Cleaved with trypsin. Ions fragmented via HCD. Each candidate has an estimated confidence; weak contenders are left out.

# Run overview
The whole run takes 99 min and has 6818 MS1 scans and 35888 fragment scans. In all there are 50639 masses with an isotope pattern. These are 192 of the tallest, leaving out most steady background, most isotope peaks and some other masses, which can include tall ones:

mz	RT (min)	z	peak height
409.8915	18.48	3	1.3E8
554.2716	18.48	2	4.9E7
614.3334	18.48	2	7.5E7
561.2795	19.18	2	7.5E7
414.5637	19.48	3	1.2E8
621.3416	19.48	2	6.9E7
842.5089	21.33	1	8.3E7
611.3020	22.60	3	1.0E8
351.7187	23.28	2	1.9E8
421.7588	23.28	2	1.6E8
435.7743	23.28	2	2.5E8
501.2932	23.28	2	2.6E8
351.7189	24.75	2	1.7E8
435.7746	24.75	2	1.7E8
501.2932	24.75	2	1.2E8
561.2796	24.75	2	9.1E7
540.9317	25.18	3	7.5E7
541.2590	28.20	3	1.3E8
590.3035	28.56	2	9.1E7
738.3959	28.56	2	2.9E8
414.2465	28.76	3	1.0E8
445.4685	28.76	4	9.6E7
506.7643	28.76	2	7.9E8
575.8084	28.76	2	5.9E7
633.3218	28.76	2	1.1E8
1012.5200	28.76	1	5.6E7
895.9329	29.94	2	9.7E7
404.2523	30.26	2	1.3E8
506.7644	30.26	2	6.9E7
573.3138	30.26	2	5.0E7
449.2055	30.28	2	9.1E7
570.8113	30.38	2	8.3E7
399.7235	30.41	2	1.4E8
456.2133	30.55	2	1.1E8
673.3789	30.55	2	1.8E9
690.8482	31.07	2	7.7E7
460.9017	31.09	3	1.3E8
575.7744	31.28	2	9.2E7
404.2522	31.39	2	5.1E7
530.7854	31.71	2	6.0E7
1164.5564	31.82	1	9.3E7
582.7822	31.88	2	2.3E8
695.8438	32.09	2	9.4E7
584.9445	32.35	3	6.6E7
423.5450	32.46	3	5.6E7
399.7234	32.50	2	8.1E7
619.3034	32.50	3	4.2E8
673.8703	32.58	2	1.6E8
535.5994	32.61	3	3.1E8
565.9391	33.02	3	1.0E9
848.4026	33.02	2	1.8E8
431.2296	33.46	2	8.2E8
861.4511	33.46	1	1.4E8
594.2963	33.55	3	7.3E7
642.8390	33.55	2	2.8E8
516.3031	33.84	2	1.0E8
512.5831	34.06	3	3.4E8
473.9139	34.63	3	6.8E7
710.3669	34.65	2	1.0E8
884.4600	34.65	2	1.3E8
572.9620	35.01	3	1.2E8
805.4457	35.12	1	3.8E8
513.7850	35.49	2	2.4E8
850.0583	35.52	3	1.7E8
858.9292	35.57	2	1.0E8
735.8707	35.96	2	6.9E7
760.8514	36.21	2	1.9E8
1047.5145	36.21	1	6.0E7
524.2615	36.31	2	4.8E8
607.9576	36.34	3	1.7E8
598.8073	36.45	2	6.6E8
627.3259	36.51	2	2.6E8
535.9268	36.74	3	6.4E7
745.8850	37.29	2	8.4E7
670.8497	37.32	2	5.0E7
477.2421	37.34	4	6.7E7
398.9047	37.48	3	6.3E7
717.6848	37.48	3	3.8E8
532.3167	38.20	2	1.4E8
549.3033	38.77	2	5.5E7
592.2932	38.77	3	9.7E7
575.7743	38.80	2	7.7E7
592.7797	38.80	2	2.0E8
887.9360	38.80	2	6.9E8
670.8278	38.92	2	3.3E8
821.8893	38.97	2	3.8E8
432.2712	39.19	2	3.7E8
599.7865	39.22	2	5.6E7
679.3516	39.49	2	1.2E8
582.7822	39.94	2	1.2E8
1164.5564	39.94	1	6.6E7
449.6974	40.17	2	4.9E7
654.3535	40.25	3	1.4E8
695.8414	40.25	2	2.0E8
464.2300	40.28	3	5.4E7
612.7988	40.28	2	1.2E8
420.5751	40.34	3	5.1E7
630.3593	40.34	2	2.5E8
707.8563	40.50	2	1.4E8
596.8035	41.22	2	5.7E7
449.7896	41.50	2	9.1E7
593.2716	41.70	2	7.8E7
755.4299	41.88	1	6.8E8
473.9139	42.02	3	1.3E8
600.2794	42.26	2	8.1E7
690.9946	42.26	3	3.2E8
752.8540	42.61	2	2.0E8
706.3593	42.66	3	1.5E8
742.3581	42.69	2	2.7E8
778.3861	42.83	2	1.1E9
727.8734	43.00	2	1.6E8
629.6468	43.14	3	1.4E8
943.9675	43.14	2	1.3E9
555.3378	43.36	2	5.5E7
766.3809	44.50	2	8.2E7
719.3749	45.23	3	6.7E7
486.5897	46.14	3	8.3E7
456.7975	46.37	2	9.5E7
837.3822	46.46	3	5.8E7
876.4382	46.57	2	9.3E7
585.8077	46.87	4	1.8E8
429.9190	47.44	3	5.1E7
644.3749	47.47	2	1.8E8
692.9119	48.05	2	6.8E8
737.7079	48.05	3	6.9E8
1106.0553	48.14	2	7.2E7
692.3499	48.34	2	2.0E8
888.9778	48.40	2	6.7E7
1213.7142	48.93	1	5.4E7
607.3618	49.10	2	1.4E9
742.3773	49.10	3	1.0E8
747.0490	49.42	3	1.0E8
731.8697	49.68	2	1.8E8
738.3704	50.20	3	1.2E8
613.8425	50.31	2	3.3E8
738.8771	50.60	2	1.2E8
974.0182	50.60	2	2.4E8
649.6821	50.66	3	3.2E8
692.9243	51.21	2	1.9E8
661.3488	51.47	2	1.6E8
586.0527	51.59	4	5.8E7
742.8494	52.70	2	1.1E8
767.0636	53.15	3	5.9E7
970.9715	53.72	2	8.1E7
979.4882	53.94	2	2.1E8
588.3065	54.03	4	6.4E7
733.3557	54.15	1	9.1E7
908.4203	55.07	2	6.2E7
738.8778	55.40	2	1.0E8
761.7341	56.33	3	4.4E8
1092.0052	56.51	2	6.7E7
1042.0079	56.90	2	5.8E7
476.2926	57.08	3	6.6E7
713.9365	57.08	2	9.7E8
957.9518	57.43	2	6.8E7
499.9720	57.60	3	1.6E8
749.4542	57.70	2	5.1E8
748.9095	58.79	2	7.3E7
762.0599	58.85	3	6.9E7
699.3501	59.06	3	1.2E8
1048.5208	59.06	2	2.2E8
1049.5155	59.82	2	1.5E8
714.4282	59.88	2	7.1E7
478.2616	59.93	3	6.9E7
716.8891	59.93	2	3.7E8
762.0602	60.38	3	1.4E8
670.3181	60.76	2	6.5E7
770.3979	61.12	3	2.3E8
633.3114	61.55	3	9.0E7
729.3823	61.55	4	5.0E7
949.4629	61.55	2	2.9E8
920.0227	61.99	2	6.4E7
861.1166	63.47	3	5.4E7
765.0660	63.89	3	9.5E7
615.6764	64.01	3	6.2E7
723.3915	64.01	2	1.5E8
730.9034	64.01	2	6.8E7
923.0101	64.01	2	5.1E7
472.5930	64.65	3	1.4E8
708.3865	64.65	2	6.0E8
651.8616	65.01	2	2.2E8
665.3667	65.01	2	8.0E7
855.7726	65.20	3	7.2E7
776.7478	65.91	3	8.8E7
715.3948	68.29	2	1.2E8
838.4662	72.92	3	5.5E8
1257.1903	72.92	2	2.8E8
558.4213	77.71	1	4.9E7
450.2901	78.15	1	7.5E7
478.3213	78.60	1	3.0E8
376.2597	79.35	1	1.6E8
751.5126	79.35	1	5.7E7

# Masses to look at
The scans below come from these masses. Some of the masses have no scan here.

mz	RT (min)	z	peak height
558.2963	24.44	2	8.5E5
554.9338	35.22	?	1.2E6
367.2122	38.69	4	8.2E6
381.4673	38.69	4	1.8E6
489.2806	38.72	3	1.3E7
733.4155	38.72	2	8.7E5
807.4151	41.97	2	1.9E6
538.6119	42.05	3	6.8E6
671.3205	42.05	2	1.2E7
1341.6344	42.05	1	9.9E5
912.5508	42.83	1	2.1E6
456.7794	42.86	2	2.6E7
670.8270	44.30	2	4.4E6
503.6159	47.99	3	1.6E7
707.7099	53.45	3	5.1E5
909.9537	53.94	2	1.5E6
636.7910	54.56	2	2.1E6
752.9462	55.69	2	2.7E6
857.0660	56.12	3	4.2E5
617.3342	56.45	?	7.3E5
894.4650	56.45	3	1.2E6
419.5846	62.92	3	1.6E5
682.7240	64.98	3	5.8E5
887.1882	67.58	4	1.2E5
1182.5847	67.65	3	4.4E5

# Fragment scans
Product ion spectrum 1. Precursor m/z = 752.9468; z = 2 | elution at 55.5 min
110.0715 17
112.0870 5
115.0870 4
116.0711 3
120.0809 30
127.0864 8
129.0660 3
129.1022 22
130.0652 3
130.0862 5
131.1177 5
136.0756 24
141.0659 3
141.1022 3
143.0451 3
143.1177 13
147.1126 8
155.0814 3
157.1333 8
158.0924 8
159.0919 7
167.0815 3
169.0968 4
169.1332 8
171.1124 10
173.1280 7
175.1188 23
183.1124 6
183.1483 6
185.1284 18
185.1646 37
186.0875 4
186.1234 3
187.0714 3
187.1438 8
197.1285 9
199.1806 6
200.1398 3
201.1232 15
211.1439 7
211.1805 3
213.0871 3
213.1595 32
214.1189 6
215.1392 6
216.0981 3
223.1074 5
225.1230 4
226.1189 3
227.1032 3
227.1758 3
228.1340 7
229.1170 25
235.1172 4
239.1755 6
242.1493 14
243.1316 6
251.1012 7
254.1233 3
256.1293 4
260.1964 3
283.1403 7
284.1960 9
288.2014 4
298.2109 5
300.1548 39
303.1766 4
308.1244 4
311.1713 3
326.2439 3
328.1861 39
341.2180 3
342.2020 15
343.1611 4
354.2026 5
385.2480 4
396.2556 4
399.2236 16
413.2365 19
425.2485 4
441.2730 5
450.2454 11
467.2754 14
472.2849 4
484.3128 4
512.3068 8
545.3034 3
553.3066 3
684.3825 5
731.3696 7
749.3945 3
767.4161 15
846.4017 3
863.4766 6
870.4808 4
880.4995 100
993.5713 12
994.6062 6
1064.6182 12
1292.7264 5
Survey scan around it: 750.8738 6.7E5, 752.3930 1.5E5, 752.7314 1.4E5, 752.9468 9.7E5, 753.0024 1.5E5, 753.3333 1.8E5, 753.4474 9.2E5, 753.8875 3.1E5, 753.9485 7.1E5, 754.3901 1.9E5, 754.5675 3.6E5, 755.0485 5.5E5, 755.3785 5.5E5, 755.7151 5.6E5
Assignment: VLDLAIPVNRPGQL, long shot, 25% or VLDLAIPVNRPGQI, long shot, 25% or VLDLALPVNRPGQL, long shot, 25% or another sequence or form, long shot, 25%
I/L variants: identical fragment masses.
Matched peaks for the first candidate:
112.0870	imm. R-NH3
185.1646	a2
213.1595	b2
242.1493	y2-H2O
243.1316	y2-NH3
283.1403	int PGQ
298.2109	int LAI
300.1548	y3-NH3
311.1713	int PVN
328.1861	b3
342.2020	int LDL
413.2365	int LDLA
441.2730	b4
467.2754	int PVNR
484.3128	a5
512.3068	b5
553.3066	y5-NH3
684.3825	y6
863.4766	y8-NH3
880.4995	y8
1064.6182	y10
1292.7264	y12

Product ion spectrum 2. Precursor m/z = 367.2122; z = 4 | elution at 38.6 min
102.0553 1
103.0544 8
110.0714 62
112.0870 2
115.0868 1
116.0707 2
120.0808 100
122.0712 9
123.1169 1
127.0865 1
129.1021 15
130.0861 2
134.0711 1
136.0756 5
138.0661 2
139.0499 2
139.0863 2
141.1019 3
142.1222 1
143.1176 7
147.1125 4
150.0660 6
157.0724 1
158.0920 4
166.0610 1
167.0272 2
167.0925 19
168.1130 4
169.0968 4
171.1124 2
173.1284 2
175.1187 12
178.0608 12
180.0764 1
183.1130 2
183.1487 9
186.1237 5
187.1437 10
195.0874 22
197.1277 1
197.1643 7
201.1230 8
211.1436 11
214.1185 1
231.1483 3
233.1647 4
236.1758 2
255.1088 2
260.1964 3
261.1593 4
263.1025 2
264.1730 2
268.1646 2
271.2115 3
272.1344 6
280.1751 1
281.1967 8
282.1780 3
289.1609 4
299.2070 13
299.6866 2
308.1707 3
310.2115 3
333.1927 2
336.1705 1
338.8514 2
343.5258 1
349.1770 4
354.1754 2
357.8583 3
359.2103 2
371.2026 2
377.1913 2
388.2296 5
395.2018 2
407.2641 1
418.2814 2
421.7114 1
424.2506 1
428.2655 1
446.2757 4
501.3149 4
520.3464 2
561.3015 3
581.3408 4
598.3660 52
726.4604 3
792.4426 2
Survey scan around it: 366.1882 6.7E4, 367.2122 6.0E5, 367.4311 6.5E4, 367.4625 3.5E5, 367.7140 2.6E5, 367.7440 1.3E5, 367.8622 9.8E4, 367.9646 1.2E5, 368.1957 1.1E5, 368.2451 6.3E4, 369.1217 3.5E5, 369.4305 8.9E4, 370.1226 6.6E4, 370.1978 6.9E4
Assignment: KGLFDLGHPLVNR, near certain, 99%
Matched peaks:
110.0714	imm. H
112.0870	imm. R-NH3
120.0808	imm. F
141.1019	b3-H2O++
143.1176	int GL-CO
158.0920	y1-NH3
167.0925	int GH-CO
168.1130	b2-H2O
169.0968	b2-NH3
171.1124	int GL
175.1187	y1
183.1487	int PL-CO
186.1237	b2
195.0874	int GH
211.1436	int PL
214.1185	int VN
233.1647	int LF-CO
261.1593	int LF
263.1025	int FD
271.2115	a3
272.1344	y2-NH3
281.1967	b3-H2O
282.1780	b3-NH3
289.1609	y2
299.2070	b3
299.6866	y5++
308.1707	int LGH
310.2115	int PLV
371.2026	y3-NH3
388.2296	y3
418.2814	a4
428.2655	b4-H2O
446.2757	b4
501.3149	y4
561.3015	b5
581.3408	y5-NH3
598.3660	y5
792.4426	y7

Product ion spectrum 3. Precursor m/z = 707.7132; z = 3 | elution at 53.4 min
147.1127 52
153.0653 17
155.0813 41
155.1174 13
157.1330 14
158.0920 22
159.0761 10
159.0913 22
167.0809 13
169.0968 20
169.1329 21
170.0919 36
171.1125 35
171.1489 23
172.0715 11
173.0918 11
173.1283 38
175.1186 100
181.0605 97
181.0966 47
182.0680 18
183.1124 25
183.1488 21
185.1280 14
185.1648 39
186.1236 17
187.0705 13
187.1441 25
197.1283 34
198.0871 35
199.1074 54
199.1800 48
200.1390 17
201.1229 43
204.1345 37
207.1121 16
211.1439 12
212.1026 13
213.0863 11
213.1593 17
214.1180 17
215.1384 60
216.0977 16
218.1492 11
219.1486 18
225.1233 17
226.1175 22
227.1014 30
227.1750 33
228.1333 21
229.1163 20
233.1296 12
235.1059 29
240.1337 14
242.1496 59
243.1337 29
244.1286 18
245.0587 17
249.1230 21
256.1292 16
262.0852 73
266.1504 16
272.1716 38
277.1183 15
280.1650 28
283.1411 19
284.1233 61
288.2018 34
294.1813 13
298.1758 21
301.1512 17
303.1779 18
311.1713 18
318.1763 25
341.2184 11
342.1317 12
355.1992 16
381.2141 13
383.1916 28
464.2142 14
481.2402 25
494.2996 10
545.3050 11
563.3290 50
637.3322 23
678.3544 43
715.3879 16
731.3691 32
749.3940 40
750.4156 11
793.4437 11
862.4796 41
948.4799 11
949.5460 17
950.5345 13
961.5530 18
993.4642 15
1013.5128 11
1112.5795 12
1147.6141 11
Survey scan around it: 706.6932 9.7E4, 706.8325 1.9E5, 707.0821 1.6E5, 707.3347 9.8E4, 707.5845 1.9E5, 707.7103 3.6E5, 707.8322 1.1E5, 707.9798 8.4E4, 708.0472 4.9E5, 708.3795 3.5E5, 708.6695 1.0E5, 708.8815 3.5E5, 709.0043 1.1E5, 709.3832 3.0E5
Assignment: LEPTVVLSK[Carbamyl]YTHTDIYAK, long shot, 35% or another sequence or form, likely, 65%
Matched peaks:
147.1127	y1
200.1390	y2-H2O
201.1229	y2-NH3
215.1384	a2
218.1492	y2
225.1233	b2-H2O
243.1337	b2
381.2141	y3
494.2996	y4
948.4799	y8

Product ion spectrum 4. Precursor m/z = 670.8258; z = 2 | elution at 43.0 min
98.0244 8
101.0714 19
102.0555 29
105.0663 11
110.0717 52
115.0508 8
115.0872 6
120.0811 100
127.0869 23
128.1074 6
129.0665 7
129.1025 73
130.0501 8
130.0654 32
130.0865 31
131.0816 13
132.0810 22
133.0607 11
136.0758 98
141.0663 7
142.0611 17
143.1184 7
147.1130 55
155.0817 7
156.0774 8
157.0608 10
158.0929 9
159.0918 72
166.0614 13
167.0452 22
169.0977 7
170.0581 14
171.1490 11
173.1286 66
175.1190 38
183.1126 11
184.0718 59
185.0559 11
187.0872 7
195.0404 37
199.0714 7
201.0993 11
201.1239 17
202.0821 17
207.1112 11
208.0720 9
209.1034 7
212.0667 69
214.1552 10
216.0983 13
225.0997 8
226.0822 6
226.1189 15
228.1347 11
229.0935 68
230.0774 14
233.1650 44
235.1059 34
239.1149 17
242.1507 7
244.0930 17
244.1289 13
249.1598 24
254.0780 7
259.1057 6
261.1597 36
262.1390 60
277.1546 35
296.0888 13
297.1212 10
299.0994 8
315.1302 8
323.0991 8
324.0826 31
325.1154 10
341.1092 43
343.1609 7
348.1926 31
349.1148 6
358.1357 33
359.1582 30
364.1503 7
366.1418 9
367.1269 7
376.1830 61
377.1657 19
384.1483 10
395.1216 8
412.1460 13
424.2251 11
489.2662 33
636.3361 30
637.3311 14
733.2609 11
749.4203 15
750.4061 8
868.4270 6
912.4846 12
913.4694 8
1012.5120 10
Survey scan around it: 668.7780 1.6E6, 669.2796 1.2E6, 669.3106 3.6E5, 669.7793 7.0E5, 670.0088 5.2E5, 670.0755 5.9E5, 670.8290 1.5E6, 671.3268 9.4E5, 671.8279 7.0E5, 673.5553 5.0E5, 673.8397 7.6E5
Assignment: NNEAYLFINDK, near certain, 99%
Matched peaks:
102.0555	imm. E
120.0811	imm. F
129.1025	y1-H2O
130.0865	y1-NH3
136.0758	imm. Y
147.1130	y1
201.0993	a2
212.0667	b2-NH3
229.0935	b2
244.1289	y2-H2O
262.1390	y2
297.1212	int NEA-H2O
315.1302	int NEA
341.1092	b3-NH3
343.1609	int IND
348.1926	int AYL
358.1357	b3
359.1582	y3-NH3
364.1503	int EAY
376.1830	y3
412.1460	b4-NH3
424.2251	int YLF
489.2662	y4
636.3361	y5
749.4203	y6
912.4846	y7

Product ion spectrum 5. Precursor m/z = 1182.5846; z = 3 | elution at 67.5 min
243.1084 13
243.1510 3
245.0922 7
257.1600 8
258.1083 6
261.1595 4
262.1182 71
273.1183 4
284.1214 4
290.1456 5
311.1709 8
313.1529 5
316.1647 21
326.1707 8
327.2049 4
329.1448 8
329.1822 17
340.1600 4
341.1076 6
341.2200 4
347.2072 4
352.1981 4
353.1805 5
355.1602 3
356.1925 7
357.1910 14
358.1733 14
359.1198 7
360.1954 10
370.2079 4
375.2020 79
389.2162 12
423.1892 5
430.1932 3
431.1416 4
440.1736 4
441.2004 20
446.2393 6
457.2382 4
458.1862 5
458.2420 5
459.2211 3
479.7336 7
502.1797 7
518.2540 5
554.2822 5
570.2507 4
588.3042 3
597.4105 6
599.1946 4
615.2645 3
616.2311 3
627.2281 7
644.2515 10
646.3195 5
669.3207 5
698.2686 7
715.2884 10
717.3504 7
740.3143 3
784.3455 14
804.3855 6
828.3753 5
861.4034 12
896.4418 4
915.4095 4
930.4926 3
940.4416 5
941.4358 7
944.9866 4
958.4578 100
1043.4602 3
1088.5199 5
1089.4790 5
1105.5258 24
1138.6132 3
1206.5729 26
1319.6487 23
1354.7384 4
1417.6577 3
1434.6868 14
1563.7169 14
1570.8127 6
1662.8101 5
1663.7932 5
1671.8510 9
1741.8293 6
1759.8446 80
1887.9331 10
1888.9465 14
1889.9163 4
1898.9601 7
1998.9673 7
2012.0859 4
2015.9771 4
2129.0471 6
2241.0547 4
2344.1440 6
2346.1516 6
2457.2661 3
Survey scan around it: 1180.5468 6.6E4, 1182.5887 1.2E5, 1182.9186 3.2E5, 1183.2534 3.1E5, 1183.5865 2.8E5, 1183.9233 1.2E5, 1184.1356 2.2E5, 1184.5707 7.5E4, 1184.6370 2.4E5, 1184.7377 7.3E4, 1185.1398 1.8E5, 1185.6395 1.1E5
Assignment: NFLAGEEDNVISQIQKPVEDLTFPGSAQEVDR, near certain, 99%
Matched peaks:
245.0922	b2-NH3
257.1600	int QK
258.1083	int QE
261.1595	int FL
262.1182	b2
273.1183	y2-NH3
290.1456	y2
311.1709	int ISQ-H2O
313.1529	int PGSA
326.1707	int PVE
327.2049	int NVI
329.1448	int DNV
329.1822	int ISQ
341.1076	int EDN-H2O
347.2072	a3
357.1910	b3-H2O
358.1733	b3-NH3
359.1198	int EDN
370.2079	int QIQ
375.2020	b3
389.2162	y3
431.1416	int GEED
441.2004	int PVED
446.2393	b4
457.2382	int SQIQ
458.1862	int EDNV
479.7336	y9++
518.2540	y4
554.2822	int PVEDL
570.2507	int PGSAQE
646.3195	y5
717.3504	y6
804.3855	y7
861.4034	y8
940.4416	y9-H2O
941.4358	y9-NH3
958.4578	y9
1089.4790	b10
1105.5258	y10
1206.5729	y11
1319.6487	y12
1417.6577	b13
1434.6868	y13
1563.7169	y14
1662.8101	y15
1741.8293	y16-H2O
1759.8446	y16
1887.9331	y17
1888.9465	y17 isotope
1998.9673	y18-NH3
2015.9771	y18
2344.1440	y21
2457.2661	y22

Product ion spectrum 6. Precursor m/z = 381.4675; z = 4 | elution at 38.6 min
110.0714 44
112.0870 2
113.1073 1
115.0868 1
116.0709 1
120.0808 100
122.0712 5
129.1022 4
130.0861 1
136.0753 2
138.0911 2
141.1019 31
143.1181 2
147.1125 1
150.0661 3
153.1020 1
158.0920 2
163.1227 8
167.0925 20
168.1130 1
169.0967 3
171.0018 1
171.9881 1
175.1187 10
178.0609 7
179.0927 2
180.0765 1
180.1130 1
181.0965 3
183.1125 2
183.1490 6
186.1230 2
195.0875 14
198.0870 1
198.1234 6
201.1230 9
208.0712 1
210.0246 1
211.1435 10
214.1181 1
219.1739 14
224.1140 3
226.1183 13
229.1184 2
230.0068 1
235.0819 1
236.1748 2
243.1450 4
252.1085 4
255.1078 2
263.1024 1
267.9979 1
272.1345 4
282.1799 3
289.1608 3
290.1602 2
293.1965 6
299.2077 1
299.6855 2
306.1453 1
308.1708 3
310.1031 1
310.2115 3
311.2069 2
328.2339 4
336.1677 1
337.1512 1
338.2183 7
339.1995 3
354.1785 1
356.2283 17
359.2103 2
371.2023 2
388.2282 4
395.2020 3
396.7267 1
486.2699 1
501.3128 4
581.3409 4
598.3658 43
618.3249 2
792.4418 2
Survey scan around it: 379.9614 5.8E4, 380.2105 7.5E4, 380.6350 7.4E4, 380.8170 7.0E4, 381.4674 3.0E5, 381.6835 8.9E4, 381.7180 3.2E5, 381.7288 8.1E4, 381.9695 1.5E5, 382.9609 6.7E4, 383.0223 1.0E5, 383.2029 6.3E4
Assignment: [Carbamidomethyl]-KGLFDLGHPLVNR, toss-up, 50% or K[Carbamidomethyl]GLFDLGHPLVNR, long shot, 25% or another sequence or form, long shot, 25%
Same sequence; the site is what is uncertain.
Matched peaks for the first candidate:
110.0714	imm. H
112.0870	imm. R-NH3
120.0808	imm. F
158.0920	y1-NH3
167.0925	int GH-CO
175.1187	y1
183.1490	int PL-CO
186.1230	b1
195.0875	int GH
201.1230	int DL-CO
211.1435	int PL
214.1181	int VN
226.1183	b2-NH3
229.1184	int DL
243.1450	b2
263.1024	int FD
272.1345	y2-NH3
289.1608	y2
299.6855	y5++
308.1708	int LGH
310.2115	int PLV
328.2339	a3
338.2183	b3-H2O
339.1995	b3-NH3
356.2283	b3
371.2023	y3-NH3
388.2282	y3
396.7267	y7++
486.2699	b4-NH3
501.3128	y4
581.3409	y5-NH3
598.3658	y5
618.3249	b5
792.4418	y7

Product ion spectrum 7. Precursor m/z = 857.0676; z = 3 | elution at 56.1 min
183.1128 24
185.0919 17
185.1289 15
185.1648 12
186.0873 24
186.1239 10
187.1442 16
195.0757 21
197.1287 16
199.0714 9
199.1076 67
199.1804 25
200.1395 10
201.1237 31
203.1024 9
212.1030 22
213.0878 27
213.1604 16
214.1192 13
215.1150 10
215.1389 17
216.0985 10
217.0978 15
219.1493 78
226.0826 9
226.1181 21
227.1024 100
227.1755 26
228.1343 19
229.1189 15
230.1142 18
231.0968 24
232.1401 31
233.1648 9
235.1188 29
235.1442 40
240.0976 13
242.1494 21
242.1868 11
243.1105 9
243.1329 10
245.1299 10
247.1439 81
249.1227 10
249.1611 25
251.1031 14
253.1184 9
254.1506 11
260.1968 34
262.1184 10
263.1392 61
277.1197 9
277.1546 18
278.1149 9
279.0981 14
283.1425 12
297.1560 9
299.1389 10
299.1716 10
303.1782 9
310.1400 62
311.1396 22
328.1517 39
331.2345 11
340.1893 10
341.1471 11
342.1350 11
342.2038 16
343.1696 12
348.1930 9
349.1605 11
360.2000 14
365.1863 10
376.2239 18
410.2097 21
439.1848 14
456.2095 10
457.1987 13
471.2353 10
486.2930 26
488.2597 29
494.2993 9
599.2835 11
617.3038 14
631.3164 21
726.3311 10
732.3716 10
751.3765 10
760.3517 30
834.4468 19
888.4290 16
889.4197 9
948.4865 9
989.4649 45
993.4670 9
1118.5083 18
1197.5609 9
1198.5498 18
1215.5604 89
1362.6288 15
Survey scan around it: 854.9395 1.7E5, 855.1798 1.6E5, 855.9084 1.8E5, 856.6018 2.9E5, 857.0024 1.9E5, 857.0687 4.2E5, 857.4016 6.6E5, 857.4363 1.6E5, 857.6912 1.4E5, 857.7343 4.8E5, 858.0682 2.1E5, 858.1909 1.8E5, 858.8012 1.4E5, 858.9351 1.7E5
Assignment: VFYLGGNPETEFPETQE[Methyl]EQQGR, toss-up, 50% or VFYLGGNPETEFPETQEE[Methyl]QQGR, long shot, 35%
Same sequence; the site is what is uncertain.
Matched peaks for the first candidate:
215.1150	y2-NH3
219.1493	a2
228.1343	int LGG
232.1401	y2
247.1439	b2
310.1400	int PET-H2O
328.1517	int PET
341.1471	int NPE
343.1696	y3-NH3
360.2000	y3
410.2097	b3
456.2095	int PETQ
471.2353	y4-NH3
488.2597	y4
599.2835	y5-H2O
617.3038	y5
751.3765	b7
760.3517	y6
989.4649	y8
1118.5083	y9
1197.5609	y10-H2O
1215.5604	y10
1362.6288	y11

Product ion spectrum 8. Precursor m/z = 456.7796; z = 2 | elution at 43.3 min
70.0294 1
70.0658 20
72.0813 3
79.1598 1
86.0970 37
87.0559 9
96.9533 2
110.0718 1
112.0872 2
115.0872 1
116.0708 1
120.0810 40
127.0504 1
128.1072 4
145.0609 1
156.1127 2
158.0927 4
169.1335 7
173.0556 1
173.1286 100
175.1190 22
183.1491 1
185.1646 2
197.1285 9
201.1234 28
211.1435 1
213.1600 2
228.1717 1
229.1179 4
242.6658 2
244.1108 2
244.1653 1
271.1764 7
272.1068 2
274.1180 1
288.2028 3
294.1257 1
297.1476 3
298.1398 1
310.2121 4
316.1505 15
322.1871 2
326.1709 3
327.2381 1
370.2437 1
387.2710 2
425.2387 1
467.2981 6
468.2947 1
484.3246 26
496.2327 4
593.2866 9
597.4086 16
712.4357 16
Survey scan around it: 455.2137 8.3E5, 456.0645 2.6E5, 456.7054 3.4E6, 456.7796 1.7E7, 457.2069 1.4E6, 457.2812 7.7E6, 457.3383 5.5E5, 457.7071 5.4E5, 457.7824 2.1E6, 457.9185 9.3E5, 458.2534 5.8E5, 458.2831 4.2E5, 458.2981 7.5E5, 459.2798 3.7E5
Assignment: SLDLPVLR, near certain, 99%
Matched peaks:
70.0658	imm. P
72.0813	imm. V
86.0970	imm. L/I
112.0872	imm. R-NH3
158.0927	y1-NH3
169.1335	int PV-CO
173.1286	a2
175.1190	y1
183.1491	int LP-CO
185.1646	int VL-CO
197.1285	int PV
201.1234	b2
211.1435	int LP
213.1600	int VL
229.1179	int LD
242.6658	y4++
271.1764	y2-NH3
288.2028	y2
298.1398	b3-H2O
310.2121	int LPV
316.1505	b3
326.1709	int DLP
370.2437	y3-NH3
387.2710	y3
425.2387	int DLPV
467.2981	y4-NH3
484.3246	y4
597.4086	y5
712.4357	y6

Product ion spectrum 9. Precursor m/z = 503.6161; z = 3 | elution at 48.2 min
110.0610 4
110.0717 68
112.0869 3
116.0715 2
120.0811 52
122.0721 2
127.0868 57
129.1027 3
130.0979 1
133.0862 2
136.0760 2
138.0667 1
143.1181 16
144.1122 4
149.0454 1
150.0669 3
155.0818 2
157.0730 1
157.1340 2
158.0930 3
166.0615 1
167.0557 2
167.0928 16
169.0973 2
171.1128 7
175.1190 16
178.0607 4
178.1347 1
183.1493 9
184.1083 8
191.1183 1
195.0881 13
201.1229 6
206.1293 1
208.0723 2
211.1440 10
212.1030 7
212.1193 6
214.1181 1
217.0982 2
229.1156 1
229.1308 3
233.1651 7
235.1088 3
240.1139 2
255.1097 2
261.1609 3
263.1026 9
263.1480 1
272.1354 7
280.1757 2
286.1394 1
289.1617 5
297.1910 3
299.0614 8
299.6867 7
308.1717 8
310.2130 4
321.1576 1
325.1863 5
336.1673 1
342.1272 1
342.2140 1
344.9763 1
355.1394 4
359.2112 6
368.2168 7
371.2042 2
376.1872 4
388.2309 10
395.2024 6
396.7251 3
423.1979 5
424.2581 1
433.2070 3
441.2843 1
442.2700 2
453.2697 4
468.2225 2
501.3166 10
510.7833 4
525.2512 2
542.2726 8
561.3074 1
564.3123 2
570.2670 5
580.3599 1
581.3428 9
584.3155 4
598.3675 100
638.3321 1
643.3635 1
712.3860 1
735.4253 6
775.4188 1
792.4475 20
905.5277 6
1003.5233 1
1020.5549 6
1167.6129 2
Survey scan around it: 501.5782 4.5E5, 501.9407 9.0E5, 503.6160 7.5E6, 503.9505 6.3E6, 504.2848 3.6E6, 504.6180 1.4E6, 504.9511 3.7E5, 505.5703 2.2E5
Against scan 2, the neutral mass is about 43.01 Da heavier. The peaks in common include that scan's y1, y2, y3, y4, y5, y5++ and y7. Shifted by that mass: scan 2's b2 to 229.1308, b3 to 342.2140.
Assignment: K[Carbamyl]GLFDLGHPLVNR, likely, 75% or [Carbamyl]-KGLFDLGHPLVNR, long shot, 10%
Same sequence; the site is what is uncertain.
Matched peaks for the first candidate:
110.0717	imm. H
112.0869	imm. R-NH3
120.0811	imm. F
143.1181	int GL-CO
144.1122	a1
158.0930	y1-NH3
167.0928	int GH-CO
171.1128	int GL
175.1190	y1
183.1493	int PL-CO
195.0881	int GH
211.1440	int PL
212.1030	b2-NH3
214.1181	int VN
229.1308	b2
233.1651	int LF-CO
235.1088	int FD-CO
261.1609	int LF
263.1026	int FD
272.1354	y2-NH3
286.1394	int DLG
289.1617	y2
299.6867	y5++
308.1717	int LGH
310.2130	int PLV
325.1863	b3-NH3
342.2140	b3
368.2168	y6++
371.2042	y3-NH3
376.1872	int LFD
388.2309	y3
396.7251	y7++
423.1979	int DLGH
424.2581	int PLVN
433.2070	int GLFD
453.2697	y8++
501.3166	y4
510.7833	y9++
561.3074	b10++
581.3428	y5-NH3
584.3155	y10++
598.3675	y5
735.4253	y6
775.4188	y7-NH3
792.4475	y7
905.5277	y8
1003.5233	y9-NH3
1020.5549	y9

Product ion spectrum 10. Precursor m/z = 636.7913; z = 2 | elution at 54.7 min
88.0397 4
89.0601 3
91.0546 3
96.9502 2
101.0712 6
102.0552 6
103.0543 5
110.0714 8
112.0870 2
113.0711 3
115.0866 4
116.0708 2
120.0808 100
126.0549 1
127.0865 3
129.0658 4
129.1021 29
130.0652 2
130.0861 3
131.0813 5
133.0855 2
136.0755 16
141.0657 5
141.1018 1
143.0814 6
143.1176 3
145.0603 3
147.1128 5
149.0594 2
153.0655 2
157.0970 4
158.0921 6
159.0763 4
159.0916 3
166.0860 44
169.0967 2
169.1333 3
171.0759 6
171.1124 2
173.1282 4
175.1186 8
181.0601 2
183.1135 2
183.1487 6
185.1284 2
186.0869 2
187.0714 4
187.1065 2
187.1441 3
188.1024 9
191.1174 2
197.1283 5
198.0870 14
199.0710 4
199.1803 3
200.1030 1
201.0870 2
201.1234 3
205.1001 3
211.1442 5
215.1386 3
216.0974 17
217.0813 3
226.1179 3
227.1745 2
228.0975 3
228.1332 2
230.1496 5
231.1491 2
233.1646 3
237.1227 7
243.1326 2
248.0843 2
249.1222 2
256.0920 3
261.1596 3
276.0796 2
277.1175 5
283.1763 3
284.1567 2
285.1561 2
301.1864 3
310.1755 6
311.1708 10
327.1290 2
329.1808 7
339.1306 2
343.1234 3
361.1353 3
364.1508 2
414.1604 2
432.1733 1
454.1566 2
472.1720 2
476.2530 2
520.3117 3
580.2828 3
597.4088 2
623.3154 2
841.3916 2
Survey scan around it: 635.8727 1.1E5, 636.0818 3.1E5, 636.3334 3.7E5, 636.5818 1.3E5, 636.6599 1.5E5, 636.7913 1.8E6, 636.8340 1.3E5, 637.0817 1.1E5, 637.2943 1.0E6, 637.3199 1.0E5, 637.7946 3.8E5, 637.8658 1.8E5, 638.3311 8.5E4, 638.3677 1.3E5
Assignment: NTIFESGTDAAF, toss-up, 60% or another sequence or form, toss-up, 40%
Matched peaks:
88.0397	imm. D
102.0552	imm. E
115.0866	int AA-CO
120.0808	imm. F
131.0813	int GT-CO
141.0657	int GT-H2O
143.0814	int AA
145.0603	int SG
159.0763	int GT
166.0860	y1
187.0714	int DA
187.1441	int TI-CO
188.1024	a2
197.1283	int TI-H2O
198.0870	b2-H2O
199.0710	b2-NH3
215.1386	int TI
216.0974	b2
217.0813	int ES
233.1646	int IF-CO
237.1227	y2
249.1222	int FE-CO
261.1596	int IF
277.1175	int FE
301.1864	a3
311.1708	b3-H2O
329.1808	b3
361.1353	int SGTD
364.1508	int FES
476.2530	b4

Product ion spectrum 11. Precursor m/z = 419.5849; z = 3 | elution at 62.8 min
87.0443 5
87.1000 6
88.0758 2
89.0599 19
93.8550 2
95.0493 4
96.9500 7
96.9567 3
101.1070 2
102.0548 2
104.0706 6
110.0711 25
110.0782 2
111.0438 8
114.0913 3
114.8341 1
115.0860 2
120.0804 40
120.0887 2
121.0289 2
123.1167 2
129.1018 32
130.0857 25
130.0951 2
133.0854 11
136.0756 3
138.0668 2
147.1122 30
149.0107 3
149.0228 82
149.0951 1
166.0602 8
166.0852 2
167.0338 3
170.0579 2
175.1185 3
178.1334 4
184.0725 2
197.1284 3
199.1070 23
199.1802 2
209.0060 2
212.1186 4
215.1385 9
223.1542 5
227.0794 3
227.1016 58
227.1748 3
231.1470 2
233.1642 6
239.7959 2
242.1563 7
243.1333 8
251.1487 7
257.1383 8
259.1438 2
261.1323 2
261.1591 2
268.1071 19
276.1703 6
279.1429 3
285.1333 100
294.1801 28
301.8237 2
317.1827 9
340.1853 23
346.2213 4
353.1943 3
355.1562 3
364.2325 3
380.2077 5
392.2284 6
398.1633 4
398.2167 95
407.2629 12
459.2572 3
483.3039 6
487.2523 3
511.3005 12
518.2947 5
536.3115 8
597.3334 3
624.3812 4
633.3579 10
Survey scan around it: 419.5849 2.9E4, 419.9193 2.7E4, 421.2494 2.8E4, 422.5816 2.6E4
Assignment: FHIILPELFK, near certain, 99%
Matched peaks:
101.1070	imm. K
102.0548	imm. E
110.0711	imm. H
120.0804	imm. F
129.1018	y1-H2O
130.0857	y1-NH3
147.1122	y1
199.1070	int PE-CO
199.1802	int II-CO
215.1385	int EL-CO
223.1542	int HI-CO
227.1016	int PE
227.1748	int II
233.1642	int LF-CO
243.1333	int EL
251.1487	int HI
257.1383	a2
261.1591	int LF
276.1703	y2-H2O
285.1333	b2
294.1801	y2
317.1827	y5++
340.1853	int LPE
364.2325	int HII
380.2077	b3-H2O
398.2167	b3
407.2629	y3
483.3039	a4
487.2523	int PELF
511.3005	b4
518.2947	y4-H2O
624.3812	b5
633.3579	y5

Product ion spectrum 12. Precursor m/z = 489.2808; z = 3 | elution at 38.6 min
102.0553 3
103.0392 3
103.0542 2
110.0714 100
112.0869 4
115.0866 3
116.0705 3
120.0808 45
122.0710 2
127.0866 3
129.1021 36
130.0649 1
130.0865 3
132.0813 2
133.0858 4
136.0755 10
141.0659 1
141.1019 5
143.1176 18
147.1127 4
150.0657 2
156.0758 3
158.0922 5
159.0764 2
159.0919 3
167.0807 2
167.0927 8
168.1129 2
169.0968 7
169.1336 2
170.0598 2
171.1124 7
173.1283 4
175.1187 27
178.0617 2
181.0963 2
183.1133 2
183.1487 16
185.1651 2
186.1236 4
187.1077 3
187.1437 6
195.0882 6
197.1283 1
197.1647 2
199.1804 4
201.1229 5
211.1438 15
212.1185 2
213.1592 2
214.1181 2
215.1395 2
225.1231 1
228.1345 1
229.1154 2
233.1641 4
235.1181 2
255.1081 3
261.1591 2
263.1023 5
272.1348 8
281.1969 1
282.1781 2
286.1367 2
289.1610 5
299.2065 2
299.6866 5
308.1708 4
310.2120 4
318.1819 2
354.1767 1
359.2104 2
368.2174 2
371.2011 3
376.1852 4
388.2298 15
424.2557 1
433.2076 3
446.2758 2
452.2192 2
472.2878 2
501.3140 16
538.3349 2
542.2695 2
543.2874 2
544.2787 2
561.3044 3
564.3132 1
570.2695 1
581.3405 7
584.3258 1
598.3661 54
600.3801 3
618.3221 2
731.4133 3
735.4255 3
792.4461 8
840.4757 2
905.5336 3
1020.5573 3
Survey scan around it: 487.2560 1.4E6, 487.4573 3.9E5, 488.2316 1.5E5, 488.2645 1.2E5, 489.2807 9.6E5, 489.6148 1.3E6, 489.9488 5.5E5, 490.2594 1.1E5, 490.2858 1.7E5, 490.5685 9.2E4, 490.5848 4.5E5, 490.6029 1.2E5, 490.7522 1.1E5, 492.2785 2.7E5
The same neutral mass as scan 2, at another charge and at about the same time. Shared peaks include scan 2's b5, y1, y2, y3, y4, y5, y5++ and y7.
Assignment: KGLFDLGHPLVNR, near certain, 99%
Matched peaks:
110.0714	imm. H
112.0869	imm. R-NH3
120.0808	imm. F
141.1019	b3-H2O++
143.1176	int GL-CO
158.0922	y1-NH3
167.0927	int GH-CO
168.1129	b2-H2O
169.0968	b2-NH3
171.1124	int GL
175.1187	y1
183.1487	int PL-CO
185.1651	int LV-CO
186.1236	b2
195.0882	int GH
211.1438	int PL
213.1592	int LV
214.1181	int VN
233.1641	int LF-CO
235.1181	int HP
261.1591	int LF
263.1023	int FD
272.1348	y2-NH3
281.1969	b3-H2O
282.1781	b3-NH3
289.1610	y2
299.2065	b3
299.6866	y5++
308.1708	int LGH
310.2120	int PLV
318.1819	int GLF
368.2174	y6++
371.2011	y3-NH3
376.1852	int LFD
388.2298	y3
424.2557	int PLVN
433.2076	int GLFD
446.2758	b4
501.3140	y4
543.2874	b5-H2O
544.2787	b5-NH3
561.3044	b5
581.3405	y5-NH3
598.3661	y5
731.4133	b7
735.4255	y6
792.4461	y7
905.5336	y8
1020.5573	y9

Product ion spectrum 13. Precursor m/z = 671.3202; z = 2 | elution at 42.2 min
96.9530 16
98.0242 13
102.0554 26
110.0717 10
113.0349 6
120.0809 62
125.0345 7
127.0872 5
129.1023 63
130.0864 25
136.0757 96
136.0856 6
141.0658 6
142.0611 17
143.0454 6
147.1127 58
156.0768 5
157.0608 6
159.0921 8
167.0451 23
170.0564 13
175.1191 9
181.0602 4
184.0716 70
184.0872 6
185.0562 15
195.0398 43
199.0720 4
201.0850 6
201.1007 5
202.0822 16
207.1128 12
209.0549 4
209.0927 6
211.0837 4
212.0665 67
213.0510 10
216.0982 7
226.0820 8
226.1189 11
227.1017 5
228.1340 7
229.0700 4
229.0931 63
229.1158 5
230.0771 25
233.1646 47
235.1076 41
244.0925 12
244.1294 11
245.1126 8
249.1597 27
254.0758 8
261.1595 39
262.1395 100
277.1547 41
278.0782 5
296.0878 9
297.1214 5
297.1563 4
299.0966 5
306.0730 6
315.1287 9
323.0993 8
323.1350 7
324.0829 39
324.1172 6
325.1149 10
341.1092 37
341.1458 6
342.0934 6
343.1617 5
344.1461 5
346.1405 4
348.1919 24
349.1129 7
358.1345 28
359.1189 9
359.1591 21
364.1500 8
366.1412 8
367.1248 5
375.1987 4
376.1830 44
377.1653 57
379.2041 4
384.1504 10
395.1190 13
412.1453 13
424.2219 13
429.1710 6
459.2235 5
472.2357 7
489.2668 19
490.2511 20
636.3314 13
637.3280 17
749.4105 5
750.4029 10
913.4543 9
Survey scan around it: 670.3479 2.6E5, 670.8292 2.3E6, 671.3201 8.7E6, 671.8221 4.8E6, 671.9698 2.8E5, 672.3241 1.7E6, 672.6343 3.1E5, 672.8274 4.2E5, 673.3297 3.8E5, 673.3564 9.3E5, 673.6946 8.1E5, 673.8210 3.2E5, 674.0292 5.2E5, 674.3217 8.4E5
Against scan 4, this peptide measures about 0.99 Da heavier. Shared peaks include scan 4's b2, b3, y1 and y2. Moved by the same mass: scan 4's y3 to 377.1653, y4 to 490.2511, y6 to 750.4029, y7 to 913.4543.
Assignment: NNEAYLFIN[Deamidated]DK, very likely, 90%
Matched peaks:
102.0554	imm. E
120.0809	imm. F
129.1023	y1-H2O
130.0864	y1-NH3
136.0757	imm. Y
147.1127	y1
201.0850	int EA
201.1007	a2
207.1128	int AY-CO
211.0837	b2-H2O
212.0665	b2-NH3
216.0982	int NE-CO
226.0820	int NE-H2O
229.0931	b2
229.1158	int IN[Deamidated]
233.1646	int LF-CO
235.1076	int AY
244.0925	int NE
244.1294	y2-H2O
245.1126	y2-NH3
249.1597	int YL-CO
261.1595	int LF
262.1395	y2
277.1547	int YL
297.1214	int NEA-H2O
315.1287	int NEA
341.1092	b3-NH3
344.1461	int IN[Deamidated]D
346.1405	int EAY-H2O
348.1919	int AYL
358.1345	b3
359.1591	y3-H2O
364.1500	int EAY
377.1653	y3
412.1453	b4-NH3
424.2219	int YLF
429.1710	b4
472.2357	y4-H2O
489.2668	int LFIN[Deamidated]
490.2511	y4
750.4029	y6
913.4543	y7

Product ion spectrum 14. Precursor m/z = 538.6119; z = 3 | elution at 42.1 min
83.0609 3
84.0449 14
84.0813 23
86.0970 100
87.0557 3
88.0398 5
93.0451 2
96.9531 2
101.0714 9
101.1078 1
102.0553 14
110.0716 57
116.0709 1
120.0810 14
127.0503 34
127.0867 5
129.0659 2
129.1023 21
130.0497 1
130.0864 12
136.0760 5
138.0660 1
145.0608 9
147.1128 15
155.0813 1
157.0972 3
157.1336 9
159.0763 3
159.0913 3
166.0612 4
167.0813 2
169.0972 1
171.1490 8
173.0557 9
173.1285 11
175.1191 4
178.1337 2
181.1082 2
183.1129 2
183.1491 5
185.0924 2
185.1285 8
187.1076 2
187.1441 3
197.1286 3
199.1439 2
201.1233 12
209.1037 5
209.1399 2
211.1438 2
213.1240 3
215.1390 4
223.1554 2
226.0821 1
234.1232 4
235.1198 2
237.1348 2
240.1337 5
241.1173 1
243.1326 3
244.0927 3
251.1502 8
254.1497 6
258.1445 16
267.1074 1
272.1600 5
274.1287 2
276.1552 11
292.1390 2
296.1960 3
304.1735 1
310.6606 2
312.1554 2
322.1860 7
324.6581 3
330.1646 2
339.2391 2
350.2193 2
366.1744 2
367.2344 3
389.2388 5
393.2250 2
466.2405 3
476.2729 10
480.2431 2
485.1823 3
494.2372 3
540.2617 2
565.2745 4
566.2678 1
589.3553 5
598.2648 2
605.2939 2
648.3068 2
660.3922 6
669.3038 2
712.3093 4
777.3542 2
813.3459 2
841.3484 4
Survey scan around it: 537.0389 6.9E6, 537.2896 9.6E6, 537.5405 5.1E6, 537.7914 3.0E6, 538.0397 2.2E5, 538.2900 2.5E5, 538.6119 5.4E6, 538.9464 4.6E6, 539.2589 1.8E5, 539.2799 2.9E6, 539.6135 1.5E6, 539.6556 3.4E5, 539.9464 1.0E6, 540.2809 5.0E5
Assignment: GDALHAM[Oxidation]ELALSLEK, near certain, 99%
Matched peaks:
84.0449	imm. E-H2O
84.0813	imm. K-NH3
86.0970	imm. L/I
88.0398	imm. D
101.1078	imm. K
102.0553	imm. E
110.0716	imm. H
129.1023	y1-H2O
130.0864	y1-NH3
145.0608	a2
147.1128	y1
157.1336	int AL-CO
173.0557	b2
173.1285	int LS-CO
181.1082	int HA-CO
183.1129	int LS-H2O
185.1285	int AL
201.1233	int LS
209.1037	int HA
215.1390	int EL-CO
223.1554	int LH-CO
226.0821	b3-H2O
243.1326	int EL
244.0927	b3
251.1502	int LH
254.1497	int ALS-H2O
258.1445	y2-H2O
272.1600	int ALS
276.1552	y2
312.1554	int SLE-H2O
322.1860	y6-NH3++
330.1646	int SLE
389.2388	y3
393.2250	int ALHA
466.2405	a5
476.2729	y4
485.1823	int HAM[Oxidation]E
494.2372	b5
565.2745	b6
589.3553	y5
648.3068	b7-CH4SO
660.3922	y6
712.3093	b7
777.3542	b8-CH4SO
841.3484	b8

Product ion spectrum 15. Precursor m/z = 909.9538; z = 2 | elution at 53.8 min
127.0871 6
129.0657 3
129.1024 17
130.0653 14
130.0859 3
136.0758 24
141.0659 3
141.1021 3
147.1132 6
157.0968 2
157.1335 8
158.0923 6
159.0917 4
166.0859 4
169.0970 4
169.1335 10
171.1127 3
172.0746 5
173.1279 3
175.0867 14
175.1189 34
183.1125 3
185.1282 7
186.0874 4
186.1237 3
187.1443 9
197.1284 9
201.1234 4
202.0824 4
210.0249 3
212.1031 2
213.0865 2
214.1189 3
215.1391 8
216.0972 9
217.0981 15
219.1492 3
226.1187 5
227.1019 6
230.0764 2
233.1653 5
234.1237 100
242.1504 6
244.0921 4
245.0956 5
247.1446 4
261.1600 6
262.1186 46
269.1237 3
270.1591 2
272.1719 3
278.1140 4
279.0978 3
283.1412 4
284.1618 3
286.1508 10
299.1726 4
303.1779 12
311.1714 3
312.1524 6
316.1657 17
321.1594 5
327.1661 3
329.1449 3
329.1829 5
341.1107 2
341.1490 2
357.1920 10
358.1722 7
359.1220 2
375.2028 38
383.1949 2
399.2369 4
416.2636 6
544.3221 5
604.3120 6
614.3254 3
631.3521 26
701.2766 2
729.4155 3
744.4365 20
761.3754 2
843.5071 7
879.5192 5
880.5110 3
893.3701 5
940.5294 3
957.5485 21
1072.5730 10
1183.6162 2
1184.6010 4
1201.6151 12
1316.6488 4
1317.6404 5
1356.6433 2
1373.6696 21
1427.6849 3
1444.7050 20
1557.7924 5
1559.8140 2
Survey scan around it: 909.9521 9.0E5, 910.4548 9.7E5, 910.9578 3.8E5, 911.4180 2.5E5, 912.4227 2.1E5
Assignment: NFLAGDEDNVISQIQR, near certain, 99%
Matched peaks:
129.0657	int AG
157.1335	int LA-CO
158.0923	y1-NH3
173.1279	int IS-CO
175.1189	y1
183.1125	int IS-H2O
185.1282	int LA
186.1237	int NV-CO
201.1234	int IS
202.0824	int DN-CO
214.1189	int NV
216.0972	int SQ
230.0764	int DN
233.1653	int FL-CO
234.1237	a2
242.1504	int QI
244.0921	int AGD
245.0956	b2-NH3
261.1600	int FL
262.1186	b2
286.1508	y2-NH3
303.1779	y2
311.1714	int ISQ-H2O
329.1449	int DNV
329.1829	int ISQ
341.1107	int EDN-H2O
357.1920	b3-H2O
358.1722	b3-NH3
359.1220	int EDN
375.2028	b3
399.2369	y3-NH3
416.2636	y3
544.3221	y4
614.3254	y5-NH3
631.3521	y5
744.4365	y6
843.5071	y7
940.5294	y8-NH3
957.5485	y8
1072.5730	y9
1183.6162	y10-H2O
1184.6010	y10-NH3
1201.6151	y10
1316.6488	y11
1356.6433	y12-NH3
1373.6696	y12
1427.6849	y13-NH3
1444.7050	y13
1557.7924	y14

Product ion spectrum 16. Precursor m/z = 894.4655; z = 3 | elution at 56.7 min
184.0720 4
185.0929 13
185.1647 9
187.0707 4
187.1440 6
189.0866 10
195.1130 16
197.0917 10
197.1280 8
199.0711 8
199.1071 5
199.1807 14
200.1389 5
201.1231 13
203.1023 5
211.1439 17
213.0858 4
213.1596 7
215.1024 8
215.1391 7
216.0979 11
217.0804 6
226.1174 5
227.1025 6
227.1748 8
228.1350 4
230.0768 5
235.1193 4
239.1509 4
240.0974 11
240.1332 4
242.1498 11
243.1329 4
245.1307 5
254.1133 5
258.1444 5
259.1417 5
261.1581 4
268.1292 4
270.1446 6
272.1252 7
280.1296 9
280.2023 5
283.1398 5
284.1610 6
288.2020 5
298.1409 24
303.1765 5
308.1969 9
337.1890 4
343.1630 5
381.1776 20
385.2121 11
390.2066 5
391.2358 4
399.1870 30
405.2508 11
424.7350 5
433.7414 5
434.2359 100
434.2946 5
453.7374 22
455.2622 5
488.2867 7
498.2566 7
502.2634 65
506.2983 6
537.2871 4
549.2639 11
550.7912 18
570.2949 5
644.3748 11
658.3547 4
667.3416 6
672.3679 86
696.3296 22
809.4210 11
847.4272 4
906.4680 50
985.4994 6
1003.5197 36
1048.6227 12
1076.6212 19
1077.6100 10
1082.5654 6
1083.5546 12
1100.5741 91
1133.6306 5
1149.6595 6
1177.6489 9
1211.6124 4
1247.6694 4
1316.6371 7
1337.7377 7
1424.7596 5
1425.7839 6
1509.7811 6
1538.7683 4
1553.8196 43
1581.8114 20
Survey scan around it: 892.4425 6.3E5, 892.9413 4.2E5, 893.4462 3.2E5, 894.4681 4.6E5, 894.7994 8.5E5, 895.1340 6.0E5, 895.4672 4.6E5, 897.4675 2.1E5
Assignment: [Acetyl]-ATTTVRPPPLTSTSEPPPLFDGTTR, near certain, 99%
Matched peaks:
185.0929	int TT-H2O
187.1440	int LT-CO
189.0866	int TS
195.1130	int PP
197.0917	b2-H2O
197.1280	int LT-H2O
199.0711	int SE-H2O
199.1071	int EP-CO
201.1231	int TV
203.1023	int TT
211.1439	int PL
215.1024	b2
215.1391	int LT
217.0804	int SE
227.1025	int EP
259.1417	y2-NH3
261.1581	int LF
298.1409	b3-H2O
308.1969	int PPL
385.2121	b7++
399.1870	b4-H2O
405.2508	int PPPL
424.7350	b8-H2O++
433.7414	b8++
434.2359	y4
453.7374	y8++
455.2622	int PPLF
498.2566	b5-H2O
502.2634	y9++
506.2983	int PPPLT
549.2639	y5
550.7912	y10++
570.2949	int PPLFD
644.3748	a6
667.3416	int PPPLFD
672.3679	b6
696.3296	y6
809.4210	y7
906.4680	y8
985.4994	y9-H2O
1003.5197	y9
1076.6212	b10
1082.5654	y10-H2O
1083.5546	y20++
1100.5741	y10
1149.6595	a11
1177.6489	b11
1211.6124	y11-H2O
1247.6694	b12-NH3
1316.6371	y12
1553.8196	a15
1581.8114	b15

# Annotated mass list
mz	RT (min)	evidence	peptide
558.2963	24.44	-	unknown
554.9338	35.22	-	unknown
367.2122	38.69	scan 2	KGLFDLGHPLVNR
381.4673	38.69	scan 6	[Carbamidomethyl]-KGLFDLGHPLVNR (only a guess)
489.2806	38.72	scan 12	KGLFDLGHPLVNR
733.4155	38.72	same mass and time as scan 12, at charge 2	KGLFDLGHPLVNR
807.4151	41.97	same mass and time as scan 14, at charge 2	GDALHAM[Oxidation]ELALSLEK
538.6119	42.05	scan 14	GDALHAM[Oxidation]ELALSLEK
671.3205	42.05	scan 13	NNEAYLFIN[Deamidated]DK
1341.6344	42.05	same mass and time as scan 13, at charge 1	NNEAYLFIN[Deamidated]DK
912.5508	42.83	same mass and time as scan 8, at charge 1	SLDLPVLR
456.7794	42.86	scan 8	SLDLPVLR
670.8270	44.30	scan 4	NNEAYLFINDK
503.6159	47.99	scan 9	K[Carbamyl]GLFDLGHPLVNR (site uncertain)
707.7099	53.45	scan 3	LEPTVVLSK[Carbamyl]YTHTDIYAK (only a guess)
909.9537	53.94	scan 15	NFLAGDEDNVISQIQR
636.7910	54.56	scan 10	NTIFESGTDAAF (uncertain)
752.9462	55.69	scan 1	VLDLAIPVNRPGQL (only a guess)
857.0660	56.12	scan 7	VFYLGGNPETEFPETQE[Methyl]EQQGR (site uncertain)
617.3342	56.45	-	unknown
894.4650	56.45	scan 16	[Acetyl]-ATTTVRPPPLTSTSEPPPLFDGTTR
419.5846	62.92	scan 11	FHIILPELFK
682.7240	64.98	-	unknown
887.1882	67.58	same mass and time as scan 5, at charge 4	NFLAGEEDNVISQIQKPVEDLTFPGSAQEVDR
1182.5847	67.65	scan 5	NFLAGEEDNVISQIQKPVEDLTFPGSAQEVDR